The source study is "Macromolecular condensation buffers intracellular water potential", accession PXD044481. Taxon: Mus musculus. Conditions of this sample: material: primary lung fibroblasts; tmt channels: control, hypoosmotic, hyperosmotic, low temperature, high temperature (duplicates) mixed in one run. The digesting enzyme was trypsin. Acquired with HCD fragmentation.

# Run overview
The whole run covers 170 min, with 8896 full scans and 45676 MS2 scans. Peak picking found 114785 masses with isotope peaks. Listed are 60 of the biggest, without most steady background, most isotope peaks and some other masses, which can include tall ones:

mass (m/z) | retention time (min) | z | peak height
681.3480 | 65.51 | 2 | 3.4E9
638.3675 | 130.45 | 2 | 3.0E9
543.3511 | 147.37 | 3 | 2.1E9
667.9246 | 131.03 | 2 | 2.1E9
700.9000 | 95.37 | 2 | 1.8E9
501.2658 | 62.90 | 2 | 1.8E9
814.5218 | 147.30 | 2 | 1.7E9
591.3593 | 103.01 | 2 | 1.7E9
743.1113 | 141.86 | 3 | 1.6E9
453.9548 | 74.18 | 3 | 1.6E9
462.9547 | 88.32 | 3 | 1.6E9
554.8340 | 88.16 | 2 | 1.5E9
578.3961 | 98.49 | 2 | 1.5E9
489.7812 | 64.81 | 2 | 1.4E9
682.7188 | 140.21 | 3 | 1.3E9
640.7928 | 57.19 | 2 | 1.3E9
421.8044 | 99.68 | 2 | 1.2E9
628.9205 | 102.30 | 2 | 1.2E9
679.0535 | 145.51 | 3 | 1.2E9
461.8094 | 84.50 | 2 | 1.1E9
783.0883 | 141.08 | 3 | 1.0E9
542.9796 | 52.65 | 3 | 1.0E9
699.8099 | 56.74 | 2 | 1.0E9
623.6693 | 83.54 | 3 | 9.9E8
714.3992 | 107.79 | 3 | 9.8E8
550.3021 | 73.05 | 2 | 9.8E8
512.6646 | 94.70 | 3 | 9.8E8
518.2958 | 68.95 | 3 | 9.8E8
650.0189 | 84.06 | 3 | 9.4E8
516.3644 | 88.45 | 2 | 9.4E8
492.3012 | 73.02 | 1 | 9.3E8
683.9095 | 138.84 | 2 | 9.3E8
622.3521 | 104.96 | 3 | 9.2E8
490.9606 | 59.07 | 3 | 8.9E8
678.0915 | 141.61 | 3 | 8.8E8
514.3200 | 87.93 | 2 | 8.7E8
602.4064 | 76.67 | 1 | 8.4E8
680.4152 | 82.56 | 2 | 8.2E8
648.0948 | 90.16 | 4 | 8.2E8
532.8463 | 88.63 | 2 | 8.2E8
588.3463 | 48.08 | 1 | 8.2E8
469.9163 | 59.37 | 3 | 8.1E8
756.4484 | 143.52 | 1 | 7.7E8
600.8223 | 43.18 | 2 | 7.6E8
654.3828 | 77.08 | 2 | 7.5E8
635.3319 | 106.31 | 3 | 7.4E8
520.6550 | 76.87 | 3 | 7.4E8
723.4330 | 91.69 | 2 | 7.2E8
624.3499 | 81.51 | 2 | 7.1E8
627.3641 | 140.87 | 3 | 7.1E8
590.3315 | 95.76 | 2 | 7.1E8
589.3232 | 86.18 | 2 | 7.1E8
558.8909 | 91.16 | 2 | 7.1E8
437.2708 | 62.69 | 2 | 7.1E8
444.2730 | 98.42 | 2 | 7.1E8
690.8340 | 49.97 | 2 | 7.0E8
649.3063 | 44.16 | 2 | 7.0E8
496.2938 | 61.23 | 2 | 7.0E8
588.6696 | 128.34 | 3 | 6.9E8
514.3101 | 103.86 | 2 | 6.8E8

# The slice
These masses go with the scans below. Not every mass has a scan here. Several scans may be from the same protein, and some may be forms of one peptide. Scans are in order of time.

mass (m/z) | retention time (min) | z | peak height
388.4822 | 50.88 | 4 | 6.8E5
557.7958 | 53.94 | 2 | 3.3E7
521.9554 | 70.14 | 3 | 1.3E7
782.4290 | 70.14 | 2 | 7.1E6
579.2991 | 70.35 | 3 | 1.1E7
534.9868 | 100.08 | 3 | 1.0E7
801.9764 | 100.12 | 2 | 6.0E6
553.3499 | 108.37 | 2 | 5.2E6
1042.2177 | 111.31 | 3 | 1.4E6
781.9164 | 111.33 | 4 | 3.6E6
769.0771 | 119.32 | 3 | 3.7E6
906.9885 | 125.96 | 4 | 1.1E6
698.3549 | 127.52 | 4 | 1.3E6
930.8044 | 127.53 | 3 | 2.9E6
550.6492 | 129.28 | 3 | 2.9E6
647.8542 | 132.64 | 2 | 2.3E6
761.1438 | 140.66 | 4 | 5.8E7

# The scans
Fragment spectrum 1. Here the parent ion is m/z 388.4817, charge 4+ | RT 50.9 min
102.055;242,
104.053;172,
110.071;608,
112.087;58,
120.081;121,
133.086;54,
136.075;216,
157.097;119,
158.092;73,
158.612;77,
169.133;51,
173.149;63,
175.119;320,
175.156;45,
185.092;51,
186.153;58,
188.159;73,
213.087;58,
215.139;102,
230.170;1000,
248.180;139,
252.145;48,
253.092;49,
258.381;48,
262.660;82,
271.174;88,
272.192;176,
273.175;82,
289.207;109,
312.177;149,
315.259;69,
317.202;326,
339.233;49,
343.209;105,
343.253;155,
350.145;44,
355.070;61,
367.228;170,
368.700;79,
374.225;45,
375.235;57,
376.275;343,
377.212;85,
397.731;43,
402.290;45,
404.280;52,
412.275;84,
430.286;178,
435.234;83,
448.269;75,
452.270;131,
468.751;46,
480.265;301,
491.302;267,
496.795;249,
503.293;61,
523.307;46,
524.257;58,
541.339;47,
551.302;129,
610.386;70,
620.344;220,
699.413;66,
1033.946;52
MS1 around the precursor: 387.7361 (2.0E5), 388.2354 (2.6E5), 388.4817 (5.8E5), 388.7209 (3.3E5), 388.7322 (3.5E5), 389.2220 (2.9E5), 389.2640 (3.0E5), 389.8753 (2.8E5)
Peak annotations: 376.275 [y1], 610.386 [y3], 448.269 [y5++], 496.795 [y6++], 343.253 [b1], 430.286 [b2], 375.235 [y4-NH3++], 412.275 [b2-H2O], 315.259 [a1], 402.290 [a2], 102.055 [E immonium], 110.071 [H immonium], 112.087 [R-NH3 immonium], 230.170 [whole tag]
Best candidate: [+229.1629]-LSEPERPHK[+229.1629] (confident)
From: Elongin-A (Eloa, Q8CB77)

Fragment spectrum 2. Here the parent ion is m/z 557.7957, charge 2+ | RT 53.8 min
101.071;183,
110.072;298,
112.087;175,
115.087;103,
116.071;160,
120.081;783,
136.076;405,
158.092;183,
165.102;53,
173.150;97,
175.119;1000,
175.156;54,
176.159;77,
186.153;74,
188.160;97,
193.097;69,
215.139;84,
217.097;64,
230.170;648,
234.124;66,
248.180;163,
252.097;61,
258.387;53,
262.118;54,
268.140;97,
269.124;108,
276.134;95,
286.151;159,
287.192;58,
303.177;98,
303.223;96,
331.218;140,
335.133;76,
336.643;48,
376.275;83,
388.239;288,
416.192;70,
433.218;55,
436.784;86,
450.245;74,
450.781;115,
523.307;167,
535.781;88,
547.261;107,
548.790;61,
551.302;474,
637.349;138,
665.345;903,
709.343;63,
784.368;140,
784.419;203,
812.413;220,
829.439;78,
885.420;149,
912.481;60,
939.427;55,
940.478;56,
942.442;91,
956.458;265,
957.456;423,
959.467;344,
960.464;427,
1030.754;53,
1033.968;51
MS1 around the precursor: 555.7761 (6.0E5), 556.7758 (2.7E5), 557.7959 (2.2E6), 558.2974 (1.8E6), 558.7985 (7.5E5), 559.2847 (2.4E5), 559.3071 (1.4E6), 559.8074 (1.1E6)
Peak annotations: 175.119 [y1], 303.177 [y2], 450.245 [y3], 784.368 [y6], 331.218 [b1], 388.239 [b2], 551.302 [b3], 665.345 [b4], 812.413 [b5], 940.478 [b6], 158.092 [y1-NH3], 286.151 [y2-NH3], 433.218 [y3-NH3], 547.261 [y4-NH3], 303.223 [a1], 523.307 [a3], 637.349 [a4], 784.419 [a5], 912.481 [a6], 548.790 [precursor-H2O++], 234.124 [internal NF-CO], 262.118 [internal NF], 276.134 [internal FQ], 335.133 [internal GYN], 101.071 [Q immonium], 112.087 [R-NH3 immonium], 120.081 [F immonium], 136.076 [Y immonium], 230.170 [whole tag]
Best candidate: [+229.1629]-TGYNFQR (confident)
From: Pleiotropic regulator 1 (Plrg1, Q922V4)

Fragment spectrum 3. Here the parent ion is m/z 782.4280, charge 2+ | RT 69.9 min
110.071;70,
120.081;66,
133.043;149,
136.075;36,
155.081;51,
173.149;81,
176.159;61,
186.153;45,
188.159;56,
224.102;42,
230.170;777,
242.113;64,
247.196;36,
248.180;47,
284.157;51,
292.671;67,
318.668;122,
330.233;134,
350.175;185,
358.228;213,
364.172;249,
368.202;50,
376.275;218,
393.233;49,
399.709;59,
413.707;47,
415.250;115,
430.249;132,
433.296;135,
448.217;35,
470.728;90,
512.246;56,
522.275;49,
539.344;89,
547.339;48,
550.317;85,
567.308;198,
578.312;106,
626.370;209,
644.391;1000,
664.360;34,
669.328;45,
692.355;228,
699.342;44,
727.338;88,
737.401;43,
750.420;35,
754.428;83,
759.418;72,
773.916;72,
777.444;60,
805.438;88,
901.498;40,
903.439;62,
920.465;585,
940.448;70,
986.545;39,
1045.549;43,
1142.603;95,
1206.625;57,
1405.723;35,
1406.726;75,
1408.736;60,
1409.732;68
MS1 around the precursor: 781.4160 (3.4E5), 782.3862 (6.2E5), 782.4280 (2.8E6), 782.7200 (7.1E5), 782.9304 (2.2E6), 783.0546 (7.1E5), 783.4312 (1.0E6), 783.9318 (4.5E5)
Peak annotations: 376.275 [y1], 433.296 [y2], 547.339 [y3], 644.391 [y4], 759.418 [y5], 986.545 [y7], 1206.625 [y9], 358.228 [b1], 415.250 [b2], 578.312 [b3], 692.355 [b4], 805.438 [b5], 920.465 [b6], 903.439 [b6-NH3], 330.233 [a1], 550.317 [a3], 664.360 [a4], 777.444 [a5], 773.916 [precursor-NH3++], 448.217 [internal GYNL], 136.075 [Y immonium], 230.170 [whole tag]
Best candidate: [+229.1629]-QGYNLDPNGK[+229.1629] (confident)
From: Matrilin-2 (Matn2, O08746)

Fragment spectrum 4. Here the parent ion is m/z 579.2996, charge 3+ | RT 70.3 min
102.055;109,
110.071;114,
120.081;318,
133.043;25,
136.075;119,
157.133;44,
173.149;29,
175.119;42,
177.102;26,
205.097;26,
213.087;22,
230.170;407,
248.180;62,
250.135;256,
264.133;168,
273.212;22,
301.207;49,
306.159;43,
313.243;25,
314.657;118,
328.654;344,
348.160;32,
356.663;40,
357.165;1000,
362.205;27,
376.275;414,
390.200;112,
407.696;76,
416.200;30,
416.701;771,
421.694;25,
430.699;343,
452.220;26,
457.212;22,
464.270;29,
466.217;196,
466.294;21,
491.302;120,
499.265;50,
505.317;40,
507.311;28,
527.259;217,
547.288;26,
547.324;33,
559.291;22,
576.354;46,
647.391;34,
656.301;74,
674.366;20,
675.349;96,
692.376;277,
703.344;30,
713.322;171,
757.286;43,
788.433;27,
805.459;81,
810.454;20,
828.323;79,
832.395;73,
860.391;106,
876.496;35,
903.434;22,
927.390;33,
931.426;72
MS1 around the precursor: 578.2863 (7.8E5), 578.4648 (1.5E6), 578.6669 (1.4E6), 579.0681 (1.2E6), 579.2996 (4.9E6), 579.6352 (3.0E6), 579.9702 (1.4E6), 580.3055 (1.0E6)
Peak annotations: 376.275 [y1], 491.302 [y2], 692.376 [y4], 805.459 [y5], 876.496 [y6], 390.200 [b1], 527.259 [b2], 264.133 [b2++], 656.301 [b3], 328.654 [b3++], 713.322 [b4], 357.165 [b4++], 860.391 [b5], 430.699 [b5++], 931.426 [b6], 466.217 [b6++], 674.366 [y4-H2O], 675.349 [y4-NH3], 788.433 [y5-NH3], 348.160 [b4-H2O++], 421.694 [b5-H2O++], 457.212 [b6-H2O++], 362.205 [a1], 499.265 [a2], 832.395 [a5], 903.434 [a6], 177.102 [internal GF-CO], 205.097 [internal GF], 102.055 [E immonium], 110.071 [H immonium], 120.081 [F immonium], 133.043 [C(cam) immonium], 230.170 [whole tag]
Best candidate: [+229.1629]-C[+57.0215]HEGFALNSDK[+229.1629] (confident)
From: Matrilin-2 (Matn2, O08746)

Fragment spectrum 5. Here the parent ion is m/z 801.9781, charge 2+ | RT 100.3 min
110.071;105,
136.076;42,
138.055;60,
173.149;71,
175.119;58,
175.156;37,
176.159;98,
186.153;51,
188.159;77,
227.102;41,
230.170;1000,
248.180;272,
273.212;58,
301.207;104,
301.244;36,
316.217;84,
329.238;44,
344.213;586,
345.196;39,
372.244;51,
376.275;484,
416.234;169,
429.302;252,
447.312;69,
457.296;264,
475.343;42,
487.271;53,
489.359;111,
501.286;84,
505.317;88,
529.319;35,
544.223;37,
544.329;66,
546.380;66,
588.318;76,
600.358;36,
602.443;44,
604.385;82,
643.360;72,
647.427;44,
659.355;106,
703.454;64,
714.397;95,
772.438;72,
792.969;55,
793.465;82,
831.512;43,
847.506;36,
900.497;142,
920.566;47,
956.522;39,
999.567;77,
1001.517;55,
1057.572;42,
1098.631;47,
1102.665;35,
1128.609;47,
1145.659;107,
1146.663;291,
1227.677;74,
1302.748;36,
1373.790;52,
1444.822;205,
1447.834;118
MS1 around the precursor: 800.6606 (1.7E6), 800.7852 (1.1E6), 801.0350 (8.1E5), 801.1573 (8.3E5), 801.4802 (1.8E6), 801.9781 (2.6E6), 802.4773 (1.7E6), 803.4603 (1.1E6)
Peak annotations: 376.275 [y1], 505.317 [y2], 604.385 [y3], 703.454 [y4], 831.512 [y5], 1102.665 [y8], 1302.748 [y10], 301.207 [b1], 372.244 [b2], 501.286 [b3], 588.318 [b4], 659.355 [b5], 772.438 [b6], 900.497 [b7], 999.567 [b8], 1098.631 [b9], 1227.677 [b10], 643.360 [y10-NH3++], 273.212 [a1], 792.969 [precursor-H2O++], 793.465 [precursor-NH3++], 230.170 [whole tag]
Best candidate: [+229.1629]-AAESALQVVEK[+229.1629] (confident)
From: Elongin-A (Eloa, Q8CB77)

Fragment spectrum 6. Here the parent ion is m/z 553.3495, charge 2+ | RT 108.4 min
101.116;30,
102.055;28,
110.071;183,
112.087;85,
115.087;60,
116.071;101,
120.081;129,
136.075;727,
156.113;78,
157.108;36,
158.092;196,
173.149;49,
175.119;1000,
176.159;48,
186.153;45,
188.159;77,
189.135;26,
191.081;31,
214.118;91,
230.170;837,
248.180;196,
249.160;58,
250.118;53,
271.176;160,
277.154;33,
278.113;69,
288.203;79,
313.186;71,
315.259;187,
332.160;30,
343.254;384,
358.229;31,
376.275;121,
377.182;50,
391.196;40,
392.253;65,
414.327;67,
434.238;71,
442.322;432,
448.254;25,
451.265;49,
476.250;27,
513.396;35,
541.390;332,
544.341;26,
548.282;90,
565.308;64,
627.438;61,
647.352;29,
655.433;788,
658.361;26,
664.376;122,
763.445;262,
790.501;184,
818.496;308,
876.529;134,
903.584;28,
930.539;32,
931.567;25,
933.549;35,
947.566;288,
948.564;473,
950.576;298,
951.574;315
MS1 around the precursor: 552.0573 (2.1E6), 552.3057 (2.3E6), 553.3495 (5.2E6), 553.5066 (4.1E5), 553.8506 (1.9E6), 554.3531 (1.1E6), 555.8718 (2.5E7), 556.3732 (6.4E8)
Peak annotations: 175.119 [y1], 288.203 [y2], 451.265 [y3], 565.308 [y4], 664.376 [y5], 763.445 [y6], 343.254 [b1], 442.322 [b2], 541.390 [b3], 655.433 [b4], 818.496 [b5], 157.108 [y1-H2O], 158.092 [y1-NH3], 271.176 [y2-NH3], 434.238 [y3-NH3], 548.282 [y4-NH3], 647.352 [y5-NH3], 315.259 [a1], 414.327 [a2], 513.396 [a3], 627.438 [a4], 790.501 [a5], 544.341 [precursor-H2O++], 214.118 [internal VN], 249.160 [internal YL-CO], 250.118 [internal NY-CO], 277.154 [internal YL], 278.113 [internal NY], 313.186 [internal VVN], 377.182 [internal VNY], 391.196 [internal NYL], 476.250 [internal VVNY], 112.087 [R-NH3 immonium], 136.075 [Y immonium], 230.170 [whole tag]
Best candidate: [+229.1629]-LVVNYLR (confident)
From: Protein cordon-bleu (Cobl, Q5NBX1)

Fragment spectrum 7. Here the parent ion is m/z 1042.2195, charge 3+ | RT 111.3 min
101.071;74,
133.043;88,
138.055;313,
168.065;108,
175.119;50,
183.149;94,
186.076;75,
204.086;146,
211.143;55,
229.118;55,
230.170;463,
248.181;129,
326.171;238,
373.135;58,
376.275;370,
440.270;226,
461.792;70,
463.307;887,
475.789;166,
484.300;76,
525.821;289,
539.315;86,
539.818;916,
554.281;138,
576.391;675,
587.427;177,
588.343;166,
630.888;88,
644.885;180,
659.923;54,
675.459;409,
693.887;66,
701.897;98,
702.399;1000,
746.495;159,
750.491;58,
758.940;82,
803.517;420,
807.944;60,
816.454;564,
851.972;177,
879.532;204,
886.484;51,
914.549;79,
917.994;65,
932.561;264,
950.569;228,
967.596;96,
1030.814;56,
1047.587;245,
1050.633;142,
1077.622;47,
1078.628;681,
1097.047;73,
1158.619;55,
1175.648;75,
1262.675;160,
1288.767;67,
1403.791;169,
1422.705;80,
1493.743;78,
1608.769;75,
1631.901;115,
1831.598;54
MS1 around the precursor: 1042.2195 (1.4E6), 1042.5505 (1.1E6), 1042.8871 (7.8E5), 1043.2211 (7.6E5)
Peak annotations: 376.275 [y1], 463.307 [y2], 576.391 [y3], 675.459 [y4], 746.495 [y5], 803.517 [y6], 932.561 [y7], 1047.587 [y8], 1175.648 [y9], 1262.675 [y10], 1422.705 [y11], 1493.743 [y12], 1608.769 [y13], 587.427 [b1], 750.491 [b2], 879.532 [b3], 440.270 [b3++], 950.569 [b4], 475.789 [b4++], 1078.628 [b5], 539.818 [b5++], 588.343 [b6++], 1288.767 [b7], 644.885 [b7++], 1403.791 [b8], 702.399 [b8++], 758.940 [b9++], 1631.901 [b10], 816.454 [b10++], 851.972 [b11++], 1097.047 [b15++], 914.549 [y7-H2O], 1158.619 [y9-NH3], 693.887 [b8-NH3++], 807.944 [b10-NH3++], 1050.633 [a5], 183.149 [internal PL-CO], 211.143 [internal PL], 229.118 [internal LD], 326.171 [internal PLD], 373.135 [internal QDE], 554.281 [internal PLDLD], 101.071 [Q immonium], 133.043 [C(cam) immonium], 230.170 [whole tag]
Best candidate: [+229.1629]-K[+229.1629]YEAQPLDLDAC[+57.0215]SQDEGAVISK[+229.1629] (confident)
From: Transforming acidic coiled-coil-containing protein 1 (Tacc1, Q6Y685)

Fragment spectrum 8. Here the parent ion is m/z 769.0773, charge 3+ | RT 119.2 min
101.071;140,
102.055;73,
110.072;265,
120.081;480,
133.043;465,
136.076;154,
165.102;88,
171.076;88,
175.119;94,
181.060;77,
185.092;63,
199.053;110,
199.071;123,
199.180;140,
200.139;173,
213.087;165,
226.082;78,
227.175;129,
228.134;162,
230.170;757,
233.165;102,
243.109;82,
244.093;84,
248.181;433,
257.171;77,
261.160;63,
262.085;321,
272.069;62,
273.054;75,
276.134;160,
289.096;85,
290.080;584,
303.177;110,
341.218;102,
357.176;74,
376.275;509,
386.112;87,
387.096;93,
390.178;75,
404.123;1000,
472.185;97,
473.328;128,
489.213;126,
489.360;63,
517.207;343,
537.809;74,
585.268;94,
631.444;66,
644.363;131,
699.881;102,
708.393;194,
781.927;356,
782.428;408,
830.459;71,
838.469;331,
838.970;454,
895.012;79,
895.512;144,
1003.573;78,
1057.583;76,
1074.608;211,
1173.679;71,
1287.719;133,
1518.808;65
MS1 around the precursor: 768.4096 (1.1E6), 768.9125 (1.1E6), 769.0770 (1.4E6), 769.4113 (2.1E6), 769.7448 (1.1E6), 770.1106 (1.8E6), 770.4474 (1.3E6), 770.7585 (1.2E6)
Peak annotations: 376.275 [y1], 631.444 [y3], 1003.573 [y6], 1074.608 [y7], 537.809 [y7++], 1173.679 [y8], 1287.719 [y9], 644.363 [y9++], 708.393 [y10++], 781.927 [y11++], 838.469 [y12++], 895.012 [y13++], 290.080 [b2], 404.123 [b3], 517.207 [b4], 1057.583 [y7-NH3], 699.881 [y10-NH3++], 272.069 [b2-H2O], 386.112 [b3-H2O], 387.096 [b3-NH3], 133.043 [a1], 262.085 [a2], 489.213 [a4], 199.180 [internal LI-CO], 200.139 [internal NL-CO], 226.082 [internal EN-H2O], 227.175 [internal LI], 228.134 [internal NL], 233.165 [internal LF-CO], 243.109 [internal QN], 244.093 [internal EN], 261.160 [internal LF], 276.134 [internal FQ], 341.218 [internal NLI], 357.176 [internal ENL], 390.178 [internal FQN], 101.071 [Q immonium], 102.055 [E immonium], 120.081 [F immonium], 230.170 [whole tag], 782.428 [y11++ M+1], 838.970 [y12++ M+1], 895.512 [y13++ M+1]
Best candidate: C[+57.0215]ENLILFQNVANEEVRK[+229.1629] (confident)
From: Matrilin-2 (Matn2, O08746)

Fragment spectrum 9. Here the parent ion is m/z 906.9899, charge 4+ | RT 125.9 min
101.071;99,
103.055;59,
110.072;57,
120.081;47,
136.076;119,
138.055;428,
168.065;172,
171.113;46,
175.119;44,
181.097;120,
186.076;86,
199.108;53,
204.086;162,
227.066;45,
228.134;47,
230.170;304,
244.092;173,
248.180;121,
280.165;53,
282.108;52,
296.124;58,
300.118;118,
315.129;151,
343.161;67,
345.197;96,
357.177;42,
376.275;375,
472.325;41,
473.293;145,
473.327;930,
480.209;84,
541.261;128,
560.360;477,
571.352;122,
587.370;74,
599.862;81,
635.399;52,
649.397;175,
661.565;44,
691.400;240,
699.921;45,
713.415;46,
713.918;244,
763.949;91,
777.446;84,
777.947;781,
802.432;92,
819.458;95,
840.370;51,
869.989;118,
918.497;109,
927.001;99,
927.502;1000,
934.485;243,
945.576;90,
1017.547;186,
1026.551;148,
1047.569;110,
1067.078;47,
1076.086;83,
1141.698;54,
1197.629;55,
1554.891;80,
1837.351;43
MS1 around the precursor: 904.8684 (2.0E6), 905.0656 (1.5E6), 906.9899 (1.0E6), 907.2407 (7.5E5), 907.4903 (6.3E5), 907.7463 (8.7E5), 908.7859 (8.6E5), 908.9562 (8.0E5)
Peak annotations: 376.275 [y1], 473.327 [y2], 560.360 [y3], 691.400 [y4], 819.458 [y5], 934.485 [y6], 1047.569 [y7], 345.197 [b1], 945.576 [b5], 473.293 [b5++], 1141.698 [b7], 571.352 [b7++], 599.862 [b8++], 649.397 [b9++], 713.918 [b10++], 1554.891 [b11], 777.947 [b11++], 869.989 [b13++], 927.502 [b14++], 1026.551 [b16++], 1076.086 [b17++], 1197.629 [b19++], 802.432 [y5-NH3], 918.497 [b14-H2O++], 1017.547 [b16-H2O++], 1067.078 [b17-H2O++], 171.113 [internal PT-CO], 181.097 [internal PT-H2O], 199.108 [internal PT], 228.134 [internal VQ], 244.092 [internal QD], 282.108 [internal PSD-H2O], 300.118 [internal PSD], 315.129 [internal QDA], 343.161 [internal VQD], 357.177 [internal VEQ], 541.261 [internal PTVQD], 101.071 [Q immonium], 230.170 [whole tag]
Best candidate: [+229.1629]-DGVSK[+229.1629]PVGVEQPSDPTVQDALLDQMSPK[+229.1629] (confident)
From: Transforming acidic coiled-coil-containing protein 1 (Tacc1, Q6Y685)

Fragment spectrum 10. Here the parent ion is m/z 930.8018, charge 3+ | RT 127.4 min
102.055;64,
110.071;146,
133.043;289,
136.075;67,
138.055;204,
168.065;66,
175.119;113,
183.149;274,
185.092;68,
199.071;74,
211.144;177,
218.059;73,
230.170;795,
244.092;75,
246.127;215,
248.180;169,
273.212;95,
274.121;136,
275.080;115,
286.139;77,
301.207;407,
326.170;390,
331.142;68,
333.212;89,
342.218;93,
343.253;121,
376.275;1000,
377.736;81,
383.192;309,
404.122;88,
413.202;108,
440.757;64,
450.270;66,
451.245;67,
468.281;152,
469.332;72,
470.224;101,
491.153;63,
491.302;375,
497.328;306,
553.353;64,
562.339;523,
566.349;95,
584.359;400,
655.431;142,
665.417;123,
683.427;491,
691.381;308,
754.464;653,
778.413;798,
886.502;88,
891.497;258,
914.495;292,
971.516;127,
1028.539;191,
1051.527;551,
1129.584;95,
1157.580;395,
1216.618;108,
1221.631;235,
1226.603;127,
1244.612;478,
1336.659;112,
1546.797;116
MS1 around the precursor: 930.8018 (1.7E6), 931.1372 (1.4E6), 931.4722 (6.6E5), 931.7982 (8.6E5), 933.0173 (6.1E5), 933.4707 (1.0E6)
Peak annotations: 376.275 [y1], 491.302 [y2], 562.339 [y3], 691.381 [y4], 778.413 [y5], 891.497 [y6], 1051.527 [y7], 1221.631 [y9], 1336.659 [y10], 1546.797 [y12], 301.207 [b1], 497.328 [b3], 584.359 [b4], 683.427 [b5], 754.464 [b6], 914.495 [b7], 971.516 [b8], 1028.539 [b9], 1157.580 [b10], 1244.612 [b11], 566.349 [b4-H2O], 665.417 [b5-H2O], 1226.603 [b11-H2O], 273.212 [a1], 469.332 [a3], 655.431 [a5], 886.502 [a7], 1129.584 [a10], 1216.618 [a11], 183.149 [internal PL-CO], 185.092 [internal SP], 211.144 [internal PL], 218.059 [internal C[+57.0215]G], 244.092 [internal GGE], 246.127 [internal IC[+57.0215]-CO], 274.121 [internal IC[+57.0215]], 275.080 [internal C[+57.0215]GG], 286.139 [internal LDG], 326.170 [internal PLD], 331.142 [internal VAC[+57.0215]], 383.192 [internal PLDG], 404.122 [internal C[+57.0215]GGE], 413.202 [internal SPLD], 102.055 [E immonium], 133.043 [C(cam) immonium], 230.170 [whole tag]
Best candidate: [+229.1629]-APVSVAC[+57.0215]GGESPLDGIC[+57.0215]LSEADK[+229.1629] (confident)
From: Transforming acidic coiled-coil-containing protein 1 (Tacc1, Q6Y685)

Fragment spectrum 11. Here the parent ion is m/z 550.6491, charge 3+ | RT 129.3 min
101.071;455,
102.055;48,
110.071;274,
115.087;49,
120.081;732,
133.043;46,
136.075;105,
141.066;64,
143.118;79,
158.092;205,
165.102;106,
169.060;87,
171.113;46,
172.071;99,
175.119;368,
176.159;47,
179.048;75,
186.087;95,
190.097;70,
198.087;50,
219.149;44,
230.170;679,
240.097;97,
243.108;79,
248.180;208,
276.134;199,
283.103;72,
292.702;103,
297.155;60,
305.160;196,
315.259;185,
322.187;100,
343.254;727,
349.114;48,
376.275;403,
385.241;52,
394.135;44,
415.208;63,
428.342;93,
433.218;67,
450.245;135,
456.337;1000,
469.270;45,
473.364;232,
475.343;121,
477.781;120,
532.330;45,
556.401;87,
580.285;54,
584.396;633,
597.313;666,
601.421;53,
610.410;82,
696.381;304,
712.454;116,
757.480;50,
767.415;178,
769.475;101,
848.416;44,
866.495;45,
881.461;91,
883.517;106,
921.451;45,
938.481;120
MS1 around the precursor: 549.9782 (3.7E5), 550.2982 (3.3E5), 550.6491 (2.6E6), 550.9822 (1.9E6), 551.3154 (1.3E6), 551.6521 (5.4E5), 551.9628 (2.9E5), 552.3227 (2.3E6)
Peak annotations: 175.119 [y1], 322.187 [y2], 450.245 [y3], 597.313 [y4], 696.381 [y5], 767.415 [y6], 881.461 [y7], 938.481 [y8], 343.254 [b1], 456.337 [b2], 584.396 [b3], 712.454 [b4], 769.475 [b5], 883.517 [b6], 158.092 [y1-NH3], 305.160 [y2-NH3], 433.218 [y3-NH3], 580.285 [y4-NH3], 921.451 [y8-NH3], 866.495 [b6-NH3], 315.259 [a1], 428.342 [a2], 556.401 [a3], 143.118 [internal AV-CO], 171.113 [internal AV], 172.071 [internal GN], 186.087 [internal QG], 243.108 [internal GNA], 276.134 [internal FQ], 101.071 [Q immonium], 120.081 [F immonium], 230.170 [whole tag]
Best candidate: [+229.1629]-LLQQGNAVFQFR (confident)
From: Dolichol kinase (Dolk, Q8R2Y3)

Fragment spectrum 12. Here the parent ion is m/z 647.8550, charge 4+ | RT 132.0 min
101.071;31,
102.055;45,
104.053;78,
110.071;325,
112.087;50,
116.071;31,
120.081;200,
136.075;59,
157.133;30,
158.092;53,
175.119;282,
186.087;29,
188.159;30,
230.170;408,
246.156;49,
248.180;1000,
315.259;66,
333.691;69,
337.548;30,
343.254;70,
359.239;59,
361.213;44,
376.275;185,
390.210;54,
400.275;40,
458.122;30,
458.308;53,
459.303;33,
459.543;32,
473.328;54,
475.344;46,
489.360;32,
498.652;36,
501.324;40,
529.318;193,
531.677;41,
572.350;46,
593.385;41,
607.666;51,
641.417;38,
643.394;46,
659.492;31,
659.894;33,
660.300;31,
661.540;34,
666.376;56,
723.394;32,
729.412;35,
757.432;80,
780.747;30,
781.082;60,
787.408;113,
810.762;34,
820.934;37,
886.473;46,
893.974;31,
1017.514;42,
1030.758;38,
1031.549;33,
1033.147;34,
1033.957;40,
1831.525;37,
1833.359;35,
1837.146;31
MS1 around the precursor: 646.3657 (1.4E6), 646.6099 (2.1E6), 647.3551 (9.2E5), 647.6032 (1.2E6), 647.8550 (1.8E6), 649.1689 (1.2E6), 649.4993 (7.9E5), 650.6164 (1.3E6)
Peak annotations: none
Best candidate: none found

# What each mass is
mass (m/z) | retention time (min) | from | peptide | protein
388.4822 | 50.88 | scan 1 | [+229.1629]-LSEPERPHK[+229.1629] | Eloa
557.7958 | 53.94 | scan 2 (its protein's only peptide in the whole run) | [+229.1629]-TGYNFQR | Plrg1 (rests on one peptide)
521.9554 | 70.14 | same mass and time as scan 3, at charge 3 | [+229.1629]-QGYNLDPNGK[+229.1629] | Matn2
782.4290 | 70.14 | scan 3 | [+229.1629]-QGYNLDPNGK[+229.1629] | Matn2
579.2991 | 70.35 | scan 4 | [+229.1629]-C[+57.0215]HEGFALNSDK[+229.1629] | Matn2
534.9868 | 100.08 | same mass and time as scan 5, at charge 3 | [+229.1629]-AAESALQVVEK[+229.1629] | Eloa
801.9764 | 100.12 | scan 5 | [+229.1629]-AAESALQVVEK[+229.1629] | Eloa
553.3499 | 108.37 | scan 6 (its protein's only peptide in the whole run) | [+229.1629]-LVVNYLR | Cobl (rests on one peptide)
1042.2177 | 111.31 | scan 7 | [+229.1629]-K[+229.1629]YEAQPLDLDAC[+57.0215]SQDEGAVISK[+229.1629] | Tacc1
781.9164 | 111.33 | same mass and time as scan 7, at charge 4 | [+229.1629]-K[+229.1629]YEAQPLDLDAC[+57.0215]SQDEGAVISK[+229.1629] | Tacc1
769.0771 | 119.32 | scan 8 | C[+57.0215]ENLILFQNVANEEVRK[+229.1629] | Matn2
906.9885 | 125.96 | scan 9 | [+229.1629]-DGVSK[+229.1629]PVGVEQPSDPTVQDALLDQMSPK[+229.1629] | Tacc1
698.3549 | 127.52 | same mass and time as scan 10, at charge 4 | [+229.1629]-APVSVAC[+57.0215]GGESPLDGIC[+57.0215]LSEADK[+229.1629] | Tacc1
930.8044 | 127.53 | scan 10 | [+229.1629]-APVSVAC[+57.0215]GGESPLDGIC[+57.0215]LSEADK[+229.1629] | Tacc1
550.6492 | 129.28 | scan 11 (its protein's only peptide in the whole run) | [+229.1629]-LLQQGNAVFQFR | Dolk (rests on one peptide)
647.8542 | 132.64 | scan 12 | unknown | -
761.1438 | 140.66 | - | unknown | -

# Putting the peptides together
- Scans 1 and 5: 2 peptides of Elongin-A (Eloa, Q8CB77). These scans cover residues 2-12 and 136-144 of its 773 residues.
- Scans 3, 4 and 8: 3 peptides of Matrilin-2 (Matn2, O08746). These scans cover residues 346-356, 430-439 and 918-934 of its 956 residues.
- Scans 7, 9 and 10: 3 peptides of Transforming acidic coiled-coil-containing protein 1 (Tacc1, Q6Y685). These scans cover residues 351-378, 468-489 and 550-572 of its 774 residues.